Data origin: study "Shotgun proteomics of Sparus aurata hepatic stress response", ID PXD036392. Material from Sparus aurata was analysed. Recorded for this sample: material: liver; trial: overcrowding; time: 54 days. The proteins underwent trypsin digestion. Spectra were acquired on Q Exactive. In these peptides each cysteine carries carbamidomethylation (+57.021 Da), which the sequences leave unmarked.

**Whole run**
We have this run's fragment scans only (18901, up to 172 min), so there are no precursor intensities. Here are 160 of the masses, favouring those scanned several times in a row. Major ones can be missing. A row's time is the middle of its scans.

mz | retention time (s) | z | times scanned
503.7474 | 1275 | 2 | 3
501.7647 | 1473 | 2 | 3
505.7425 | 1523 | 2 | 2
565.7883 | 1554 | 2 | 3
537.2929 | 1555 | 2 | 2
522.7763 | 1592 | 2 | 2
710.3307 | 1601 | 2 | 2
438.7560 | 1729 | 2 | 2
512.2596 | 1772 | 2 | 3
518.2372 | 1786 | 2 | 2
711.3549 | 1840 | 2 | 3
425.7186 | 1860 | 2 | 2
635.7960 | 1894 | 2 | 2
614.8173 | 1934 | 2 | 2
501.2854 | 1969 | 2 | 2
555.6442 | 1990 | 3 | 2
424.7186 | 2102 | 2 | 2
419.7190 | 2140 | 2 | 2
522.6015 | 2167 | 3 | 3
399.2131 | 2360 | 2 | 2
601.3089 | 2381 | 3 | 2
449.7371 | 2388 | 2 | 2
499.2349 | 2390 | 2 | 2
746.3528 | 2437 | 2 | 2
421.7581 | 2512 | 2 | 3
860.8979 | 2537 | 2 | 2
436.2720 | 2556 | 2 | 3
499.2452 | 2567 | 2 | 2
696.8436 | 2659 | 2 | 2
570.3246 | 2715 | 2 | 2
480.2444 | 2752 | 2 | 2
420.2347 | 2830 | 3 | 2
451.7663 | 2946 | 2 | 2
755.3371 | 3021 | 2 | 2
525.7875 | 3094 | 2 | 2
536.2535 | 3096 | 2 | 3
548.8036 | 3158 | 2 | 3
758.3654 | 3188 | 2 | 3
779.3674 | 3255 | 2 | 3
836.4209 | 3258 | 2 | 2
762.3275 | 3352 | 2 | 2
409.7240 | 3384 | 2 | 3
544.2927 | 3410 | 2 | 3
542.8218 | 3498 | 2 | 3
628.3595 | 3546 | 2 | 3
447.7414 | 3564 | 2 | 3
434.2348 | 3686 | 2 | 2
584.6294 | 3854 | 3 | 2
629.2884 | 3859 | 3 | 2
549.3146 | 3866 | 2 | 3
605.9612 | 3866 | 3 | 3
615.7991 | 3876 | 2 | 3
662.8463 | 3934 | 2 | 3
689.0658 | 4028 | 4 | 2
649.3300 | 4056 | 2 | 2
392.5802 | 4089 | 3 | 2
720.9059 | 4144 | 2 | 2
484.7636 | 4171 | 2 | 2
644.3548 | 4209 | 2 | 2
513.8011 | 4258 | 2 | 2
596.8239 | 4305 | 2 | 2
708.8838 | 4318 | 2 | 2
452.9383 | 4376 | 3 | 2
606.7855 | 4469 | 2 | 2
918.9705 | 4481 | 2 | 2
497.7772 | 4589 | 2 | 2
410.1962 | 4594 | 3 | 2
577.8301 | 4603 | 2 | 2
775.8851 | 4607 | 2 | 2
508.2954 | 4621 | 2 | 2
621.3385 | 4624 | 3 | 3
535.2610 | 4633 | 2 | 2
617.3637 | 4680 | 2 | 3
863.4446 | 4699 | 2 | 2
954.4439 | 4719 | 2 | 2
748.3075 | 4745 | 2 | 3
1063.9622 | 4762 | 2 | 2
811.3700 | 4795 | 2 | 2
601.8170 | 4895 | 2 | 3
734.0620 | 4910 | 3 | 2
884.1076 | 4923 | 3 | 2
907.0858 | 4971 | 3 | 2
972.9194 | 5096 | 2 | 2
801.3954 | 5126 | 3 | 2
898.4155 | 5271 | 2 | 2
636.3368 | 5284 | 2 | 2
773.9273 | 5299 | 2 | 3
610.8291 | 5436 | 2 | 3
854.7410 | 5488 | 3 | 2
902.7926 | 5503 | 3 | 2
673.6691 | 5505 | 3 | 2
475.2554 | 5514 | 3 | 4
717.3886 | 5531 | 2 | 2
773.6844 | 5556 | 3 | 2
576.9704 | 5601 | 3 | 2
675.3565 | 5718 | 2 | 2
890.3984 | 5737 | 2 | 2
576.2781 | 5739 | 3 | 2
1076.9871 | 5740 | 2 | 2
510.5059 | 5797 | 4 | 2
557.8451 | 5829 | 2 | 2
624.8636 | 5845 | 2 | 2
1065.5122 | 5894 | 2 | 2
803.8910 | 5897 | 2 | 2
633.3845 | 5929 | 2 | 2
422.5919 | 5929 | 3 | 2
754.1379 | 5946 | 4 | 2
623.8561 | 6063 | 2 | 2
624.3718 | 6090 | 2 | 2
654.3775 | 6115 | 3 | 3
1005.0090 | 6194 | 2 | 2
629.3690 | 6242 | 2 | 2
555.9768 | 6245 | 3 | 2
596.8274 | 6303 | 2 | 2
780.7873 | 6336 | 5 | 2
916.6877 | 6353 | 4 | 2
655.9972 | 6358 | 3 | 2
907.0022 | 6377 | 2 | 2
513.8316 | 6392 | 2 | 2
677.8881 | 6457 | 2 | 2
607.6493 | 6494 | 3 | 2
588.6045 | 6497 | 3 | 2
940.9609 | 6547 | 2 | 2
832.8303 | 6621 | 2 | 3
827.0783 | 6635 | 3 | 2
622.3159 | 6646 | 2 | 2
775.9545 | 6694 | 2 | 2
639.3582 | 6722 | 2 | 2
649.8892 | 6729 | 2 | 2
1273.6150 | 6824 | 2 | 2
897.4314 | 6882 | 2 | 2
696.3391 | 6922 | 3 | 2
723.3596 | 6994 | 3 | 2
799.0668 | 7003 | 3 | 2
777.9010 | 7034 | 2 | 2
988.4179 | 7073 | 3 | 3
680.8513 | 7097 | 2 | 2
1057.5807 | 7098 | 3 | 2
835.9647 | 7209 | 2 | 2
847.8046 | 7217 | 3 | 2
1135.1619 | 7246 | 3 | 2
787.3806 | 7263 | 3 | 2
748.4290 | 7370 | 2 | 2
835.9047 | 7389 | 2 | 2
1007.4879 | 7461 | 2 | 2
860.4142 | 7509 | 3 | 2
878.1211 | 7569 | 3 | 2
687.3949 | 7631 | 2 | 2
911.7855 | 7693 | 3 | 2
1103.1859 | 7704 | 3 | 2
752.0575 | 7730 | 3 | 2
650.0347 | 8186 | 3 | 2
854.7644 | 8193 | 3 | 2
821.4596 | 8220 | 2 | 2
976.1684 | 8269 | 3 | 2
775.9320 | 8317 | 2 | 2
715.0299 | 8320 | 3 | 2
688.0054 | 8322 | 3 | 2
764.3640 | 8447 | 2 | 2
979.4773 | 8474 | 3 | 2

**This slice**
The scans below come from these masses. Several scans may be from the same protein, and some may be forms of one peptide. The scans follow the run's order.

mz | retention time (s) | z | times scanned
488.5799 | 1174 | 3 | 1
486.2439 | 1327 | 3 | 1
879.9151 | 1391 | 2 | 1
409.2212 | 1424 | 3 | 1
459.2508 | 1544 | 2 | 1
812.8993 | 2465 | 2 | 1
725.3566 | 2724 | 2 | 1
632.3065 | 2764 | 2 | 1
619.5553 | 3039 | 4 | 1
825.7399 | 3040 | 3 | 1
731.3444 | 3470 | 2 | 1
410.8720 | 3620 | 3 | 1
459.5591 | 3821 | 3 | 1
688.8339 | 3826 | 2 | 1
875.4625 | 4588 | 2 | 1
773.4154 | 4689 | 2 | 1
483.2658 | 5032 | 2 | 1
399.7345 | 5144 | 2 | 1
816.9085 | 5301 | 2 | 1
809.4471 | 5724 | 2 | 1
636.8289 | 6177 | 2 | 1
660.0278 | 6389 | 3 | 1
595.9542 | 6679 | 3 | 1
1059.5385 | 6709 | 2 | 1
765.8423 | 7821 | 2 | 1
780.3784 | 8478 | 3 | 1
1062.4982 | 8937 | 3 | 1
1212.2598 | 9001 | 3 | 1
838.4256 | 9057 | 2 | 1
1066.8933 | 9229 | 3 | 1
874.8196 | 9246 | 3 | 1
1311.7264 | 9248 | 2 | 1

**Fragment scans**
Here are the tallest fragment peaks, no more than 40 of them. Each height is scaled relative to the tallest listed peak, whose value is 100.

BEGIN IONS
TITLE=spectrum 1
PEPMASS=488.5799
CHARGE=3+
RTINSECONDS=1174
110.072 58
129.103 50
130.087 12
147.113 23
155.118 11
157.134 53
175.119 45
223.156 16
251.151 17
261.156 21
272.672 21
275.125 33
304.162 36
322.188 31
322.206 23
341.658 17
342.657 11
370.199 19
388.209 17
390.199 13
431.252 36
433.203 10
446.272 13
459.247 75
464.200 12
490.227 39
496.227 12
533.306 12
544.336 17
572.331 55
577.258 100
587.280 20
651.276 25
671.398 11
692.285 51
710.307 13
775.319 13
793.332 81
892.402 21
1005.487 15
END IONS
Peptide call: AIHHIVTDSGEER
Conf.: firm
Fragment ions: 110.072 immonium H | 157.134 a2 | 175.119 y1 | 223.156 internal IH-28 | 251.151 internal IH | 275.125 internal HH | 304.162 y2 | 322.188 b3 | 388.209 internal IHH | 431.252 a4 | 433.203 y3 | 459.247 b4 | 490.227 y4 | 544.336 a5 | 572.331 b5 | 577.258 y5 | 671.398 b6 | 692.285 y6 | 775.319 y7-18 | 793.332 y7 | 892.402 y8 | 1005.487 y9

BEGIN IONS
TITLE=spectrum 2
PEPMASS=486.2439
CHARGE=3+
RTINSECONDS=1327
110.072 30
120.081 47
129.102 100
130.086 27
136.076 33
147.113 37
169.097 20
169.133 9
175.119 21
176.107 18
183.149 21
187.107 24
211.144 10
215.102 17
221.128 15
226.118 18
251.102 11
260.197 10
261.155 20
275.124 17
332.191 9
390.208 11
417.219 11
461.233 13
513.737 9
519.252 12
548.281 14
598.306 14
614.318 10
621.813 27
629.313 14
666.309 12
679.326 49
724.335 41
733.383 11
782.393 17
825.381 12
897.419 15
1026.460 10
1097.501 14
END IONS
Peptide call: VDYLRPHDEANK
Conf.: firm
Fragment ions: 110.072 immonium H | 129.102 y1-18 | 130.086 y1-17 | 136.076 immonium Y | 147.113 y1 | 187.107 a2 | 215.102 b2 | 261.155 y2 | 332.191 y3 | 461.233 y4 | 548.281 internal DYLR | 621.813 y10^2 | 679.326 y11^2
Probable second peptide in the scan: HHPSVAPTLEGGTR/3 at m/z 486.92, with 175.119 y1 | 275.124 b2 | 390.208 y4 | 519.252 y5 | 629.313 b6 | 733.383 y7

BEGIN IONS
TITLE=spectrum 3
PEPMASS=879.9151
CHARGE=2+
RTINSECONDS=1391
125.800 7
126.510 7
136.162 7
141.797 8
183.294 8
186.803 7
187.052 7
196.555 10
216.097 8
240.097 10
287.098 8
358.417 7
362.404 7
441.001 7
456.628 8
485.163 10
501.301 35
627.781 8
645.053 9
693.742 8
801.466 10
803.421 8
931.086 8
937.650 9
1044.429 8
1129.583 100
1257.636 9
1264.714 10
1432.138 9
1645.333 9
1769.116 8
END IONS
Peptide call: GNDSQQPTQNSTPSGLK
Conf.: good
Fragment ions: 216.097 internal SQ | 287.098 b3 | 485.163 b5-17 | 501.301 y5 | 803.421 y8 | 1129.583 y11 | 1257.636 y12

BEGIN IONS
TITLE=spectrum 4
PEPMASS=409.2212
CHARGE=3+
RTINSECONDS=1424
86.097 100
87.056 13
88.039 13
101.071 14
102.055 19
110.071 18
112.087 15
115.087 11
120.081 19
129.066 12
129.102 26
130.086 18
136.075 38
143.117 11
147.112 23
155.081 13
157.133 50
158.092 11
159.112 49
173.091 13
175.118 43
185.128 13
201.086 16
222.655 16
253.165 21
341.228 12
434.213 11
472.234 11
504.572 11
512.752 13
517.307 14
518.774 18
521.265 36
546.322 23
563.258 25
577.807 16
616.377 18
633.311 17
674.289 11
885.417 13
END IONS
Peptide call: ALRPPQEQMR
Conf.: firm
Fragment ions: 86.097 immonium L/I | 101.071 immonium Q | 102.055 immonium E | 112.087 immonium R-17 | 157.133 a2 | 158.092 y1-17 | 175.118 y1 | 185.128 b2 | 341.228 b3 | 434.213 y3 | 512.752 y8-17^2 | 521.265 y8^2 | 563.258 y4 | 577.807 y9^2 | 674.289 y5-17 | 885.417 y7

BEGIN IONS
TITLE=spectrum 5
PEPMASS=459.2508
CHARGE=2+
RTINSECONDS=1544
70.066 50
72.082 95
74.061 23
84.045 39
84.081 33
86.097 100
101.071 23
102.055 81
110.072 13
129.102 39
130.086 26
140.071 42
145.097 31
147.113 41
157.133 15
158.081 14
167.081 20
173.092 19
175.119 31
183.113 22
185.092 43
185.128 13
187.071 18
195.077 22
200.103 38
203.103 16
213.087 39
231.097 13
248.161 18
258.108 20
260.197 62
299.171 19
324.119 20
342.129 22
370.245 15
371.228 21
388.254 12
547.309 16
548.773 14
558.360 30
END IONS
Peptide call: ETEVAQLK
Conf.: good
Other candidates: ADALVAETK [speculative]
The fragments do not clearly separate these candidates.
Fragment ions (top candidate): 72.082 immonium V | 74.061 immonium T | 84.045 immonium E-18 | 84.081 immonium K-17 | 86.097 immonium L/I | 101.071 immonium Q | 102.055 a1 | 129.102 y1-18 | 130.086 y1-17 | 147.113 y1 | 200.103 internal AQ | 203.103 a2 | 213.087 b2-18 | 231.097 b2 | 260.197 y2 | 299.171 internal VAQ | 342.129 b3-18 | 370.245 y3-18 | 371.228 y3-17 | 388.254 y3 | 558.360 y5

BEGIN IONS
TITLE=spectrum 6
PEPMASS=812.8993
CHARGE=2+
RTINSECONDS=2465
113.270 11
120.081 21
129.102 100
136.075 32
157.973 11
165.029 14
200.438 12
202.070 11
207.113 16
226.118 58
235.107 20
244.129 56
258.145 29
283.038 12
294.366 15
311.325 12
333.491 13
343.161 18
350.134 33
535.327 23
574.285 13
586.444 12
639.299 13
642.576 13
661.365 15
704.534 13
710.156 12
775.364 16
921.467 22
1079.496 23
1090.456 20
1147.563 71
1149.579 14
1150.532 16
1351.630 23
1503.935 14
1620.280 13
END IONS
Peptide call: YADKPEAGEEFIQK
Conf.: good
Fragment ions: 120.081 immonium F | 129.102 y1-18 | 136.075 immonium Y | 207.113 a2 | 235.107 b2 | 258.145 y2-17 | 350.134 b3 | 535.327 y4 | 574.285 y10^2 | 775.364 b7 | 921.467 y8 | 1090.456 b10 | 1147.563 y10

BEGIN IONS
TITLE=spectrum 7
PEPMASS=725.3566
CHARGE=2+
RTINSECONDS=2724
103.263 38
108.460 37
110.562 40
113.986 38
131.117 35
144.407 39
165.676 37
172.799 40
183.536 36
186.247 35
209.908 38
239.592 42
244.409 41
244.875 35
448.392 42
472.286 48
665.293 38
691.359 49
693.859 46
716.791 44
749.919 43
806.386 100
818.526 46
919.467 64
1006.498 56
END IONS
Peptide call: STGPTSLDAVDASTK
Conf.: good
Fragment ions: 691.359 y7 | 806.386 y8 | 919.467 y9 | 1006.498 y10

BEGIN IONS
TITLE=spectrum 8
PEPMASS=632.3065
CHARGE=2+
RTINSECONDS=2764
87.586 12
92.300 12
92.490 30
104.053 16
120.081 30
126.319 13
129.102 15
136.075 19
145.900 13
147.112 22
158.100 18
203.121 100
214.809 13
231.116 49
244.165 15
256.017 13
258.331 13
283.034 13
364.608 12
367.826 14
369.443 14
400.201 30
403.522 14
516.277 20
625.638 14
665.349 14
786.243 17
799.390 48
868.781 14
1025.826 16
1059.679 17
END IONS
Peptide call: MVFSPADGSQPK
Conf.: good
Fragment ions: 104.053 immonium M | 120.081 immonium F | 129.102 y1-18 | 147.112 y1 | 203.121 a2 | 231.116 b2 | 244.165 y2 | 400.201 y8^2 | 516.277 y5 | 799.390 y8

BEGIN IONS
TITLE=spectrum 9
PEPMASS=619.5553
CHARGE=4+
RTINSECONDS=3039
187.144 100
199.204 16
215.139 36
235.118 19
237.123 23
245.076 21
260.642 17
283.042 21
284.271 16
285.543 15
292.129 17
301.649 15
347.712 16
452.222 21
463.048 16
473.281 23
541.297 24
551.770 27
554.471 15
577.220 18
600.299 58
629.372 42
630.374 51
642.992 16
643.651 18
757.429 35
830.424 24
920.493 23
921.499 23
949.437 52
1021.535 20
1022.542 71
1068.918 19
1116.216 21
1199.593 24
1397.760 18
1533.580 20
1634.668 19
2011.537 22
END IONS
Peptide call: HPGVTVDNEVVEPSGQQLHNYR
Conf.: good
Fragment ions: 235.118 b2 | 452.222 y3 | 551.770 y9^2 | 600.299 y10^2 | 830.424 y6 | 949.437 b9 | 1199.593 y10

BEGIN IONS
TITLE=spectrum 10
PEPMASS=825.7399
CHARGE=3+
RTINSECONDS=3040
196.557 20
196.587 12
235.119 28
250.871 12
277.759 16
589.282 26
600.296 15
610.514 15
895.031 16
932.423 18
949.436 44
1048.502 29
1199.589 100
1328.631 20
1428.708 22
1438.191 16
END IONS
Same neutral mass as scan 9, at another charge and at about the same time. The peaks in common include that scan's b2, b9, y10 and y10^2.
Peptide call: HPGVTVDNEVVEPSGQQLHNYR
Conf.: good
Fragment ions: 235.119 b2 | 589.282 y4 | 600.296 y10^2 | 949.436 b9 | 1048.502 b10 | 1199.589 y10 | 1328.631 y11

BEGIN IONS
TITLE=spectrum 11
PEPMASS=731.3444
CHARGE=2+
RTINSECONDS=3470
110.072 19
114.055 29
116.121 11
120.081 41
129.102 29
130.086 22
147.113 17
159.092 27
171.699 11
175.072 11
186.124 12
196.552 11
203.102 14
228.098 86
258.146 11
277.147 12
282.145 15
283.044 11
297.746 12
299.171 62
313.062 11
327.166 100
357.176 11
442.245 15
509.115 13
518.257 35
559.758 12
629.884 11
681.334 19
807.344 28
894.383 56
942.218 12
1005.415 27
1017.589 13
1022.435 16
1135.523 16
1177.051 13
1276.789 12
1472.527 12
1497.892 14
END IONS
Peptide call: (+42.01)-ANVLQSSSDGQADK
Conf.: firm
Fragment ions: 114.055 b1 | 129.102 y1-18 | 130.086 y1-17 | 147.113 y1 | 175.072 internal SS | 228.098 b2 | 299.171 a3 | 327.166 b3 | 518.257 y5 | 559.758 y11-17^2 | 807.344 y8 | 894.383 y9 | 1005.415 y10-17 | 1022.435 y10 | 1135.523 y11

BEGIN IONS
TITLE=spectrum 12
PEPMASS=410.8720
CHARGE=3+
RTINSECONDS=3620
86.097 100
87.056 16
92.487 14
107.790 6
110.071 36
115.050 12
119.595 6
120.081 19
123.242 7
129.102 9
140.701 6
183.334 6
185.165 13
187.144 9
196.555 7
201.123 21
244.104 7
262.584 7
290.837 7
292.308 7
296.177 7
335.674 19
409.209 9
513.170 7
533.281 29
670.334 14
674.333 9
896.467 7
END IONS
Peptide call: GGDIAFHFNPR
Conf.: good
Fragment ions: 86.097 immonium L/I | 87.056 a2 | 110.071 immonium H | 115.050 b2 | 120.081 immonium F | 335.674 y5^2 | 409.209 y6^2 | 533.281 y4 | 670.334 y5

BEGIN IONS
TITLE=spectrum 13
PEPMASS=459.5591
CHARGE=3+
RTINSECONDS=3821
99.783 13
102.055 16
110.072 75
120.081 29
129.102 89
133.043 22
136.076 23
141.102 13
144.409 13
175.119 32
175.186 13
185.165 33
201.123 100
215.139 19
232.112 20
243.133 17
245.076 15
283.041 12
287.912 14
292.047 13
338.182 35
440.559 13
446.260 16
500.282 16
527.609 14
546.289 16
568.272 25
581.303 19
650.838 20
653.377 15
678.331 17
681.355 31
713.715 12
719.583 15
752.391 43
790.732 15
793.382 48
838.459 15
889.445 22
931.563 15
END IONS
Peptide call: DLCVHAITEYR
Conf.: firm
Fragment ions: 102.055 immonium E | 110.072 immonium H | 133.043 immonium C(cam) | 136.076 immonium Y | 175.119 y1 | 201.123 a2 | 338.182 y2 | 568.272 y4 | 681.355 y5 | 752.391 y6 | 889.445 y7

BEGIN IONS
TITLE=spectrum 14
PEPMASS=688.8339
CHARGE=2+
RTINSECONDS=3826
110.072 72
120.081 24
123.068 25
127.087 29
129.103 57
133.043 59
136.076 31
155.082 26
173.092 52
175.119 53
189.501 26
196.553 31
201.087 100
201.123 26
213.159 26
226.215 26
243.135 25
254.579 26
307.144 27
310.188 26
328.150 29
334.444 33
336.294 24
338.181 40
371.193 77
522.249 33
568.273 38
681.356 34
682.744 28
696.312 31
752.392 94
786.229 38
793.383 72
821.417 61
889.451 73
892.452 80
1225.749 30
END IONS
Same neutral mass as scan 13, at another charge and at about the same time. Shared peaks include that scan's y1, y2, y4, y5, y6 and y7.
Peptide call: DLCVHAITEYR
Conf.: firm
Fragment ions: 110.072 immonium H | 133.043 immonium C(cam) | 136.076 immonium Y | 175.119 y1 | 201.123 a2 | 338.181 y2 | 568.273 y4 | 681.356 y5 | 696.312 b6 | 752.392 y6 | 889.451 y7

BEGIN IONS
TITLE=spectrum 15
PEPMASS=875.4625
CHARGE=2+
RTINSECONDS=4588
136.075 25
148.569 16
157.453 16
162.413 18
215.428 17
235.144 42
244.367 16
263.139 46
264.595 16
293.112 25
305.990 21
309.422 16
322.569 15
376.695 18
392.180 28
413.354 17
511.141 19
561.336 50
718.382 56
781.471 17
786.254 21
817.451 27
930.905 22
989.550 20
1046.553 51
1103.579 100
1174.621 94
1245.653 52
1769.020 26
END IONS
Peptide call: VYELAAGGTAVGTGLNTR
Conf.: firm
Fragment ions: 136.075 immonium Y | 235.144 a2 | 263.139 b2 | 293.112 internal YE | 392.180 b3 | 718.382 y7 | 817.451 y8 | 1046.553 y11 | 1103.579 y12 | 1174.621 y13 | 1245.653 y14

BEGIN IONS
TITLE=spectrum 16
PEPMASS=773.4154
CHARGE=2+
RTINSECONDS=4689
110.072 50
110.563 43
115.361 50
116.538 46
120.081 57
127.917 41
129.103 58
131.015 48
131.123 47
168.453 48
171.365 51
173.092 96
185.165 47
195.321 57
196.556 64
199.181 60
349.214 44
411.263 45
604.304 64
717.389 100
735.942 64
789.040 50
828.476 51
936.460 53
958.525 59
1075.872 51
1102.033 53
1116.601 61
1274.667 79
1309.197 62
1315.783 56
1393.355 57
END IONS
Peptide call: TAVSASAQLLEQTAR
Conf.: good
Fragment ions: 173.092 b2 | 604.304 y5 | 717.389 y6 | 958.525 y8 | 1116.601 y10 | 1274.667 y12

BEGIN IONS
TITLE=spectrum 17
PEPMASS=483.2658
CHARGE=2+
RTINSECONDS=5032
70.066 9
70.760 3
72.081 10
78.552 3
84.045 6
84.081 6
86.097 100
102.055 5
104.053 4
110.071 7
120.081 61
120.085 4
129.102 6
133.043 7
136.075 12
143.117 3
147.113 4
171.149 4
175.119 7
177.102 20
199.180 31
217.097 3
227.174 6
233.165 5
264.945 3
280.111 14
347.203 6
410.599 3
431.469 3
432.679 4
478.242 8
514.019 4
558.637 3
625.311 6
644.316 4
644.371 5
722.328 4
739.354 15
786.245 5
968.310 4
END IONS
Peptide call: LLNFMTAR
Conf.: firm
Fragment ions: 86.097 immonium L/I | 104.053 immonium M | 120.081 immonium F | 175.119 y1 | 199.180 a2 | 227.174 b2 | 347.203 y3 | 478.242 y4 | 625.311 y5 | 722.328 y6-17 | 739.354 y6

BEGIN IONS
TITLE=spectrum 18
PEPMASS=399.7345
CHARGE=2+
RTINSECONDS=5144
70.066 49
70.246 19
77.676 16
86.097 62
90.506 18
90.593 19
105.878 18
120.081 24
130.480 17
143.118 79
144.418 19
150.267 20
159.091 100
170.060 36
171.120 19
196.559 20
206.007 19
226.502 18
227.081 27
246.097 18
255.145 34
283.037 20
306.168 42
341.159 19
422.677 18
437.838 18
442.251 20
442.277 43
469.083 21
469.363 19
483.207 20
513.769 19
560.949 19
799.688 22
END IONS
Peptide call: GLWGLPR
Conf.: tentative
Fragment ions: 70.066 immonium P | 86.097 immonium L/I | 143.118 a2 | 159.091 immonium W | 255.145 y2-17 | 306.168 y5-17^2 | 442.277 y4

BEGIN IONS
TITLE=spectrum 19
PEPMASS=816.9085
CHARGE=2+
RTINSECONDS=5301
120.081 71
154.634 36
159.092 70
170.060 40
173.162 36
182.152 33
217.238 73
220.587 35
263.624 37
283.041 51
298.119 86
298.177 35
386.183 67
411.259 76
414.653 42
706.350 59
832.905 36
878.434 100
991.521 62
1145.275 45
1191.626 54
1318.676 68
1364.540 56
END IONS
Peptide call: WQAQQLATPEAFSR
Conf.: good
Fragment ions: 120.081 immonium F | 159.092 immonium W | 298.119 b2-17 | 386.183 b3 | 706.350 y6 | 878.434 y8 | 991.521 y9 | 1318.676 y12

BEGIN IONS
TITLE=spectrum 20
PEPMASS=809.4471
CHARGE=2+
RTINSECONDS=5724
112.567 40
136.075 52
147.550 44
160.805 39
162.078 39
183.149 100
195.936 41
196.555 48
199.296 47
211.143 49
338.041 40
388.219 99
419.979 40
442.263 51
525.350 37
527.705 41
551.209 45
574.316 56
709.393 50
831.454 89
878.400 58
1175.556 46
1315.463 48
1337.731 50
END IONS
Peptide call: SIPLYNVTGVSVSPGK
Conf.: good
Fragment ions: 136.075 immonium Y | 388.219 y4 | 574.316 b5 | 709.393 y14^2 | 831.454 y9

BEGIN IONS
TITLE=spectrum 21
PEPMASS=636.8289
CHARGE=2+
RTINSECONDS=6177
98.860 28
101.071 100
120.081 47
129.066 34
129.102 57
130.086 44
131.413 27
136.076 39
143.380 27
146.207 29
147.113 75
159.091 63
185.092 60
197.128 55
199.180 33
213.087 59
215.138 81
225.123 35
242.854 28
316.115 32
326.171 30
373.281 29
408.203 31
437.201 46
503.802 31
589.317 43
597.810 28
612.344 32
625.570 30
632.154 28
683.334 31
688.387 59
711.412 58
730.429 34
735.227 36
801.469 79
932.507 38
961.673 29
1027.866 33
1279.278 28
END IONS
Peptide call: DPQMAEDLLLK
Conf.: firm
Fragment ions: 101.071 immonium Q | 129.102 y1-18 | 130.086 y1-17 | 147.113 y1 | 185.092 a2 | 213.087 b2 | 316.115 internal AED | 373.281 y3 | 730.429 y6 | 801.469 y7 | 932.507 y8

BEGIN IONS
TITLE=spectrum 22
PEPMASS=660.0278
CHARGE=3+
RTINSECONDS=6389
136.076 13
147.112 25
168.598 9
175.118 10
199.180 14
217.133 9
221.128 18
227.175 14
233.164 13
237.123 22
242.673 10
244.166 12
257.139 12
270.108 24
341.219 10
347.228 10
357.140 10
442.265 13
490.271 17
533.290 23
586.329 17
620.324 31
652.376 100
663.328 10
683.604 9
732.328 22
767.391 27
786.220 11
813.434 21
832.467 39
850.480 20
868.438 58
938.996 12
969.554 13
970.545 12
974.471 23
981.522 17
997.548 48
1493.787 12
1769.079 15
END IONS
Peptide call: LLRPGDPTFLTFSGETVK
Conf.: firm
Fragment ions: 147.112 y1 | 199.180 a2 | 227.175 b2 | 270.108 internal PGD | 347.228 y3 | 490.271 b9-18^2 | 533.290 y5 | 620.324 y6 | 652.376 b6 | 767.391 y7 | 832.467 b8-18 | 850.480 b8 | 868.438 y8 | 969.554 a9 | 981.522 y9 | 997.548 b9

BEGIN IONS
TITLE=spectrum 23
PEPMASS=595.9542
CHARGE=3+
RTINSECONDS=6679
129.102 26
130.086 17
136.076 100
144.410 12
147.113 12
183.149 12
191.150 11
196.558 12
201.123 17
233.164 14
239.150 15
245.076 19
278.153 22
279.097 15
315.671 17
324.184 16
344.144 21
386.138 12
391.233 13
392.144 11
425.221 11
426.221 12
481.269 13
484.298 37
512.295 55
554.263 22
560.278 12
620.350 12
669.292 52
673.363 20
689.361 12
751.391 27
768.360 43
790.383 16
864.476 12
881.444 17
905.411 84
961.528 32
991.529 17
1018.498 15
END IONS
Peptide call: VRGQAYDDLVDEFMK
Conf.: firm
Fragment ions: 129.102 y1-18 | 130.086 y1-17 | 136.076 immonium Y | 147.113 y1 | 239.150 b2-17 | 245.076 internal DE | 278.153 y2 | 279.097 internal YD | 344.144 internal DDL | 392.144 internal DEF | 425.221 y3 | 484.298 a5 | 512.295 b5 | 554.263 y4 | 669.292 y5 | 768.360 y6 | 790.383 b7 | 881.444 y7 | 905.411 b8 | 1018.498 b9

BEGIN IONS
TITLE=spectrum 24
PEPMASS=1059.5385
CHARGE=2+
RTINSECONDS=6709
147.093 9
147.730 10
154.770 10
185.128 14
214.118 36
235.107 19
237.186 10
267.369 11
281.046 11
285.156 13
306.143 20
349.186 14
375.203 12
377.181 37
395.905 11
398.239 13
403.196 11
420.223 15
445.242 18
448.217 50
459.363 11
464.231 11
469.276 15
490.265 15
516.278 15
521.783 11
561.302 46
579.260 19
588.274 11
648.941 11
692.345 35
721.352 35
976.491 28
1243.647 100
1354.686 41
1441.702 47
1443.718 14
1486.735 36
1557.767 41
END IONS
Peptide call: AAAYALADQPAVNAVIDDTTK
Conf.: firm
Fragment ions: 185.128 internal AL | 214.118 b3 | 235.107 internal AY | 285.156 internal AVN | 306.143 internal AAY | 349.186 a4 | 377.181 b4 | 398.239 internal NAVI | 420.223 a5 | 448.217 b5 | 464.231 y4 | 561.302 b6 | 579.260 y5 | 692.345 y6 | 976.491 y9 | 1243.647 y12 | 1354.686 y13-17 | 1486.735 y14 | 1557.767 y15

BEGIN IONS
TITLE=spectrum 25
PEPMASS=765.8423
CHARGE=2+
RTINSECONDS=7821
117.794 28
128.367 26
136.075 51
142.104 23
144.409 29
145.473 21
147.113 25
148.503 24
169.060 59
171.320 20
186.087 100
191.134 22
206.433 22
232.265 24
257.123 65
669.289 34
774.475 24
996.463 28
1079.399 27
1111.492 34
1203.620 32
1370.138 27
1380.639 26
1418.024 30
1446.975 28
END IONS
Relative to scan 23, this peptide measures about 255.17 Da lighter. The peaks in common include that scan's y1 and y5. Moved by the same mass: that scan's b5 to 257.123 (b3 here).
Peptide call: GQAYDDLVDEFMK
Conf.: firm
Fragment ions: 136.075 immonium Y | 147.113 y1 | 169.060 b2-17 | 186.087 b2 | 257.123 b3 | 669.289 y5 | 996.463 y8 | 1111.492 y9

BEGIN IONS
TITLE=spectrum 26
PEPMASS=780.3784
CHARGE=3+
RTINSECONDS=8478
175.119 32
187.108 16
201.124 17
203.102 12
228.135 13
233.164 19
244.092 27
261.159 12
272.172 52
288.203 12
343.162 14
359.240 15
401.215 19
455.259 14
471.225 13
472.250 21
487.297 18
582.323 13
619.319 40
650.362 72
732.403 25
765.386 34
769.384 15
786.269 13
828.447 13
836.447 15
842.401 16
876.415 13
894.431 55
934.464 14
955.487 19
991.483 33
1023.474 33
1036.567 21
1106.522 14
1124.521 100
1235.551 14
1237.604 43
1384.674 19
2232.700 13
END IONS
Peptide call: LSQATVDLFEDEGSDLFAEPR
Conf.: good
Fragment ions: 175.119 y1 | 201.124 b2 | 272.172 y2 | 401.215 y3 | 472.250 y4 | 582.323 b6-18 | 619.319 y5 | 732.403 y6 | 828.447 b8 | 934.464 y8 | 991.483 y9 | 1235.551 y11

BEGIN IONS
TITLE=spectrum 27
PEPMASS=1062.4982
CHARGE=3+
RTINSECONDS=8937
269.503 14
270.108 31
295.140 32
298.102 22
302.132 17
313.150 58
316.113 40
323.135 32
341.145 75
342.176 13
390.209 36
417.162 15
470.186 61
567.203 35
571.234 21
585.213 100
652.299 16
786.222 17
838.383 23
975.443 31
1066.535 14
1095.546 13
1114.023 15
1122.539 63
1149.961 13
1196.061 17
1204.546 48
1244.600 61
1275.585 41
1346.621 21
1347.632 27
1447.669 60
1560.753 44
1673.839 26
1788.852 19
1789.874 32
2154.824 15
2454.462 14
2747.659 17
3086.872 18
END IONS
Peptide call: (-17.03)-QGTAEDLPFPDGSVDLLTAASAAHWFDQSR
Conf.: firm
Fragment ions: 270.108 b3 | 298.102 internal AED-18 | 302.132 internal TAE | 313.150 a4 | 316.113 internal AED | 323.135 b4-18 | 341.145 b4 | 390.209 y3 | 417.162 internal TAED | 470.186 b5 | 567.203 b6-18 | 571.234 internal PDGSVD | 585.213 b6 | 652.299 y5 | 838.383 y6 | 975.443 y7 | 1114.023 y21-17^2 | 1122.539 y21^2 | 1196.061 y22^2 | 1204.546 y10 | 1244.600 y23^2 | 1275.585 y11 | 1346.621 y12 | 1347.632 y12 13C | 1447.669 y13 | 1560.753 y14 | 1673.839 y15 | 1788.852 y16

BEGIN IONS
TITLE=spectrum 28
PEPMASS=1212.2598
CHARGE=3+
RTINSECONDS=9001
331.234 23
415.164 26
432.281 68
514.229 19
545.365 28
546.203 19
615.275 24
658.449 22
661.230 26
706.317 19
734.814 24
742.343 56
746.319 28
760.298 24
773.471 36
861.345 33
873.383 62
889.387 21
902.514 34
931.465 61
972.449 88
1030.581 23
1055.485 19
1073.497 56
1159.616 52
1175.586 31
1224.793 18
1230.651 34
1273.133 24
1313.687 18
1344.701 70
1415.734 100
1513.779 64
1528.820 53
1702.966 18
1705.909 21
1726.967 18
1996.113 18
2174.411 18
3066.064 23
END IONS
Peptide call: LVDPMGEMVTPTWEGYATQLANAEQEDLLTALK
Conf.: firm
Fragment ions: 331.234 y3 | 415.164 internal PMGE | 432.281 y4 | 514.229 internal PTWE | 545.365 y5 | 546.203 internal PMGEM | 658.449 y6 | 742.343 b7 | 773.471 y7 | 873.383 b8 | 902.514 y8 | 972.449 b9 | 1030.581 y9 | 1055.485 b10-18 | 1073.497 b10 | 1159.616 y10 | 1230.651 y11 | 1273.133 y23-17^2 | 1344.701 y12 | 1415.734 y13 | 1528.820 y14

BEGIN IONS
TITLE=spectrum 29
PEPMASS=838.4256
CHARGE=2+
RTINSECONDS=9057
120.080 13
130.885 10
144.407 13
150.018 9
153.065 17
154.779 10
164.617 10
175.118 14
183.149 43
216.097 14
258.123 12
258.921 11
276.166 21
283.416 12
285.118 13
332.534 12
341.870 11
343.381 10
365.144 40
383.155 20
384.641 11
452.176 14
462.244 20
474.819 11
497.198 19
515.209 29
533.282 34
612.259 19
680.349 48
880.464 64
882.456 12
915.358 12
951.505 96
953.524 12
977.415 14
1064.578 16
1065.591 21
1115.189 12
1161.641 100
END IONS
Peptide call: (-17.03)-QTSTNPIASIFAWTR
Conf.: firm
Fragment ions: 120.080 immonium F | 175.118 y1 | 216.097 internal TN | 258.123 internal AW | 276.166 y2 | 383.155 b4-18 | 462.244 y3 | 497.198 b5-18 | 515.209 b5 | 533.282 y4 | 612.259 b6 | 680.349 y5 | 880.464 y7 | 951.505 y8 | 1064.578 y9 | 1161.641 y10

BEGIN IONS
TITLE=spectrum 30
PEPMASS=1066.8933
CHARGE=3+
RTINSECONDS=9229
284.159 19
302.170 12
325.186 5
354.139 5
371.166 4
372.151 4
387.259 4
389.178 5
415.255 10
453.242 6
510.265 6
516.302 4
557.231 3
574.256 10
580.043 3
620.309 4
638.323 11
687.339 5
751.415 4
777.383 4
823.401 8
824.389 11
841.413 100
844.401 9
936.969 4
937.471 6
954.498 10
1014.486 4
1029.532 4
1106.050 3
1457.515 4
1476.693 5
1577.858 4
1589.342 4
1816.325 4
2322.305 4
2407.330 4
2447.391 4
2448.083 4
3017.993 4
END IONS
Peptide call: STLITDGSSPINLFTTANGLLGALPGLGQGQGQ
Conf.: good
Fragment ions: 284.159 b3-18 | 302.170 b3 | 325.186 internal PIN | 371.166 y4-18 | 372.151 y4-17 | 387.259 a4 | 389.178 y4 | 415.255 b4 | 453.242 internal PGLGQ | 510.265 internal PGLGQG | 516.302 b5 | 557.231 y6-17 | 574.256 y6 | 687.339 y7 | 824.389 y9-17 | 841.413 y9 | 844.401 b9-18 | 937.471 y10-17 | 954.498 y10

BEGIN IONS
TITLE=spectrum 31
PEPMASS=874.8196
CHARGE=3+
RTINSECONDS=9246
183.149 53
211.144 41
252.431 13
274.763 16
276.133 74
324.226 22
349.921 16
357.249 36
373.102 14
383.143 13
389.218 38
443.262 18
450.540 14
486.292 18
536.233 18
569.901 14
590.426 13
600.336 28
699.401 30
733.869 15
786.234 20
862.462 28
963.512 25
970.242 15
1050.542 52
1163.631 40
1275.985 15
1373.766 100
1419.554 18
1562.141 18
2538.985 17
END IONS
Peptide call: GAFLVSGIYDLLPILSTYVNEPLK
Conf.: good
Fragment ions: 183.149 internal LP-28 | 211.144 internal LP | 276.133 b3 | 324.226 internal LLP | 357.249 y3 | 389.218 b4 | 486.292 y4 | 600.336 y5 | 699.401 y6 | 862.462 y7 | 963.512 y8 | 1050.542 y9 | 1163.631 y10 | 1373.766 y12

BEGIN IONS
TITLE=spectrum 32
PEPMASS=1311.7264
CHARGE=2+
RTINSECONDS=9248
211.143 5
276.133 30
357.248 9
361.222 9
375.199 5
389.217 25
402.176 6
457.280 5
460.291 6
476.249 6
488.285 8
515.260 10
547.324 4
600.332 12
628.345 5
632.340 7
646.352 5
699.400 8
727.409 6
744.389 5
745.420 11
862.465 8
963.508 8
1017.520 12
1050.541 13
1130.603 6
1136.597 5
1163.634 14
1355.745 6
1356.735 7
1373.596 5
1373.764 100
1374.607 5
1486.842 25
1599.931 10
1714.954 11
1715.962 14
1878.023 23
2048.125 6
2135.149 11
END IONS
The same neutral mass as scan 31, in a different charge state and at about the same time. Recurring here: that scan's y3, y5, y6, y7, y8, y9, y10 and y12.
Peptide call: GAFLVSGIYDLLPILSTYVNEPLK
Conf.: firm
Fragment ions: 211.143 internal LP | 276.133 b3 | 357.248 y3 | 361.222 a4 | 389.217 b4 | 460.291 a5 | 488.285 b5 | 600.332 y5 | 632.340 b7 | 699.400 y6 | 727.409 b8-18 | 745.420 b8 | 862.465 y7 | 963.508 y8 | 1050.541 y9 | 1136.597 b11 | 1163.634 y10 | 1355.745 y12-18 | 1356.735 y12-17 | 1373.764 y12 | 1486.842 y13 | 1599.931 y14 | 1714.954 y15 | 1715.962 y15 13C | 1878.023 y16 | 2048.125 y18 | 2135.149 y19

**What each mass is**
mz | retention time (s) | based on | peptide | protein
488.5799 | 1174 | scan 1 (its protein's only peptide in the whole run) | AIHHIVTDSGEER | Peptidoglycan recognition protein 2 (A0A671VPE1) (rests on one peptide)
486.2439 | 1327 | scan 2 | VDYLRPHDEANK | PSMB7
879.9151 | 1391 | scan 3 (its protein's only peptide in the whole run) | GNDSQQPTQNSTPSGLK | cln6a (rests on one peptide)
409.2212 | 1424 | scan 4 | ALRPPQEQMR | PYD and CARD domain containing (A0A671Y314)
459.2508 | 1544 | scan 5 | ETEVAQLK | -
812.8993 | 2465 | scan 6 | YADKPEAGEEFIQK | HADH
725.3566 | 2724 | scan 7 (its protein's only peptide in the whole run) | STGPTSLDAVDASTK | EPB41L3 (rests on one peptide)
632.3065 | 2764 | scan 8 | MVFSPADGSQPK | IDH2
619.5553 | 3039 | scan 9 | HPGVTVDNEVVEPSGQQLHNYR | hnmt
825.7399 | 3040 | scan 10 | HPGVTVDNEVVEPSGQQLHNYR | hnmt
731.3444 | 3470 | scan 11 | (+42.01)-ANVLQSSSDGQADK | CSAD
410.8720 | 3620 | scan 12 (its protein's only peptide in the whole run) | GGDIAFHFNPR | Galectin (A0A671TPY3) (rests on one peptide)
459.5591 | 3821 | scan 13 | DLCVHAITEYR | hnmt
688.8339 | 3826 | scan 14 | DLCVHAITEYR | hnmt
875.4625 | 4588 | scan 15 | VYELAAGGTAVGTGLNTR | Fumarate hydratase, mitochondrial (A0A671VNF3)
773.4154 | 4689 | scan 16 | TAVSASAQLLEQTAR | DCTN1
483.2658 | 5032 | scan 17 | LLNFMTAR | hnmt
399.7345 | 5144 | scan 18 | GLWGLPR (uncertain) | CSAD, if the peptide is right
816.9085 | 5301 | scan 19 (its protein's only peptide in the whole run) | WQAQQLATPEAFSR | SIRT5 (rests on one peptide)
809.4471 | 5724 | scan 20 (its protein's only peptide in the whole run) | SIPLYNVTGVSVSPGK | MYO1D (rests on one peptide)
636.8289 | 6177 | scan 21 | DPQMAEDLLLK | Zgc:162396 (A0A671VYS5)
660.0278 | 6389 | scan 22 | LLRPGDPTFLTFSGETVK | N-acyl-aromatic-L-amino acid amidohydrolase (A0A671TVW0)
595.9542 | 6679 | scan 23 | VRGQAYDDLVDEFMK | ME1
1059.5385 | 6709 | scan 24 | AAAYALADQPAVNAVIDDTTK | DLST
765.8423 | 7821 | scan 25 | GQAYDDLVDEFMK | ME1
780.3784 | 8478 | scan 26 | LSQATVDLFEDEGSDLFAEPR | SNX1
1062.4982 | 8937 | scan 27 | (-17.03)-QGTAEDLPFPDGSVDLLTAASAAHWFDQSR | Zgc:162396 (A0A671VYS5)
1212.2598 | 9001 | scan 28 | LVDPMGEMVTPTWEGYATQLANAEQEDLLTALK | PGM3
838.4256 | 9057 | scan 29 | (-17.03)-QTSTNPIASIFAWTR | IDH2
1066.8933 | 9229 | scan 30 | STLITDGSSPINLFTTANGLLGALPGLGQGQGQ | MVP
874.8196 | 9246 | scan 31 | GAFLVSGIYDLLPILSTYVNEPLK | AFMID
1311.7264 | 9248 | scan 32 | GAFLVSGIYDLLPILSTYVNEPLK | AFMID

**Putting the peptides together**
- Scans 8 and 29: 2 peptides of isocitrate dehydrogenase (NADP(+)) (IDH2, A0A671WT70). These scans cover residues 285-296 and 454-468 of its 542 residues.
- Scans 9, 10, 13, 14 and 17: 3 peptides of Histamine N-methyltransferase (hnmt, A0A671XNE4). These scans cover residues 78-99, 437-447 and 488-495 of its 539 residues.
- Scans 21 and 27: 2 peptides of Zgc:162396 (zgc:162396, A0A671VYS5). These scans cover residues 92-121 and 229-239 of its 272 residues.
- Scans 23 and 25: 2 peptides of Malic enzyme (ME1, A0A671WGN2). These scans cover residues 259-273 of its 613 residues.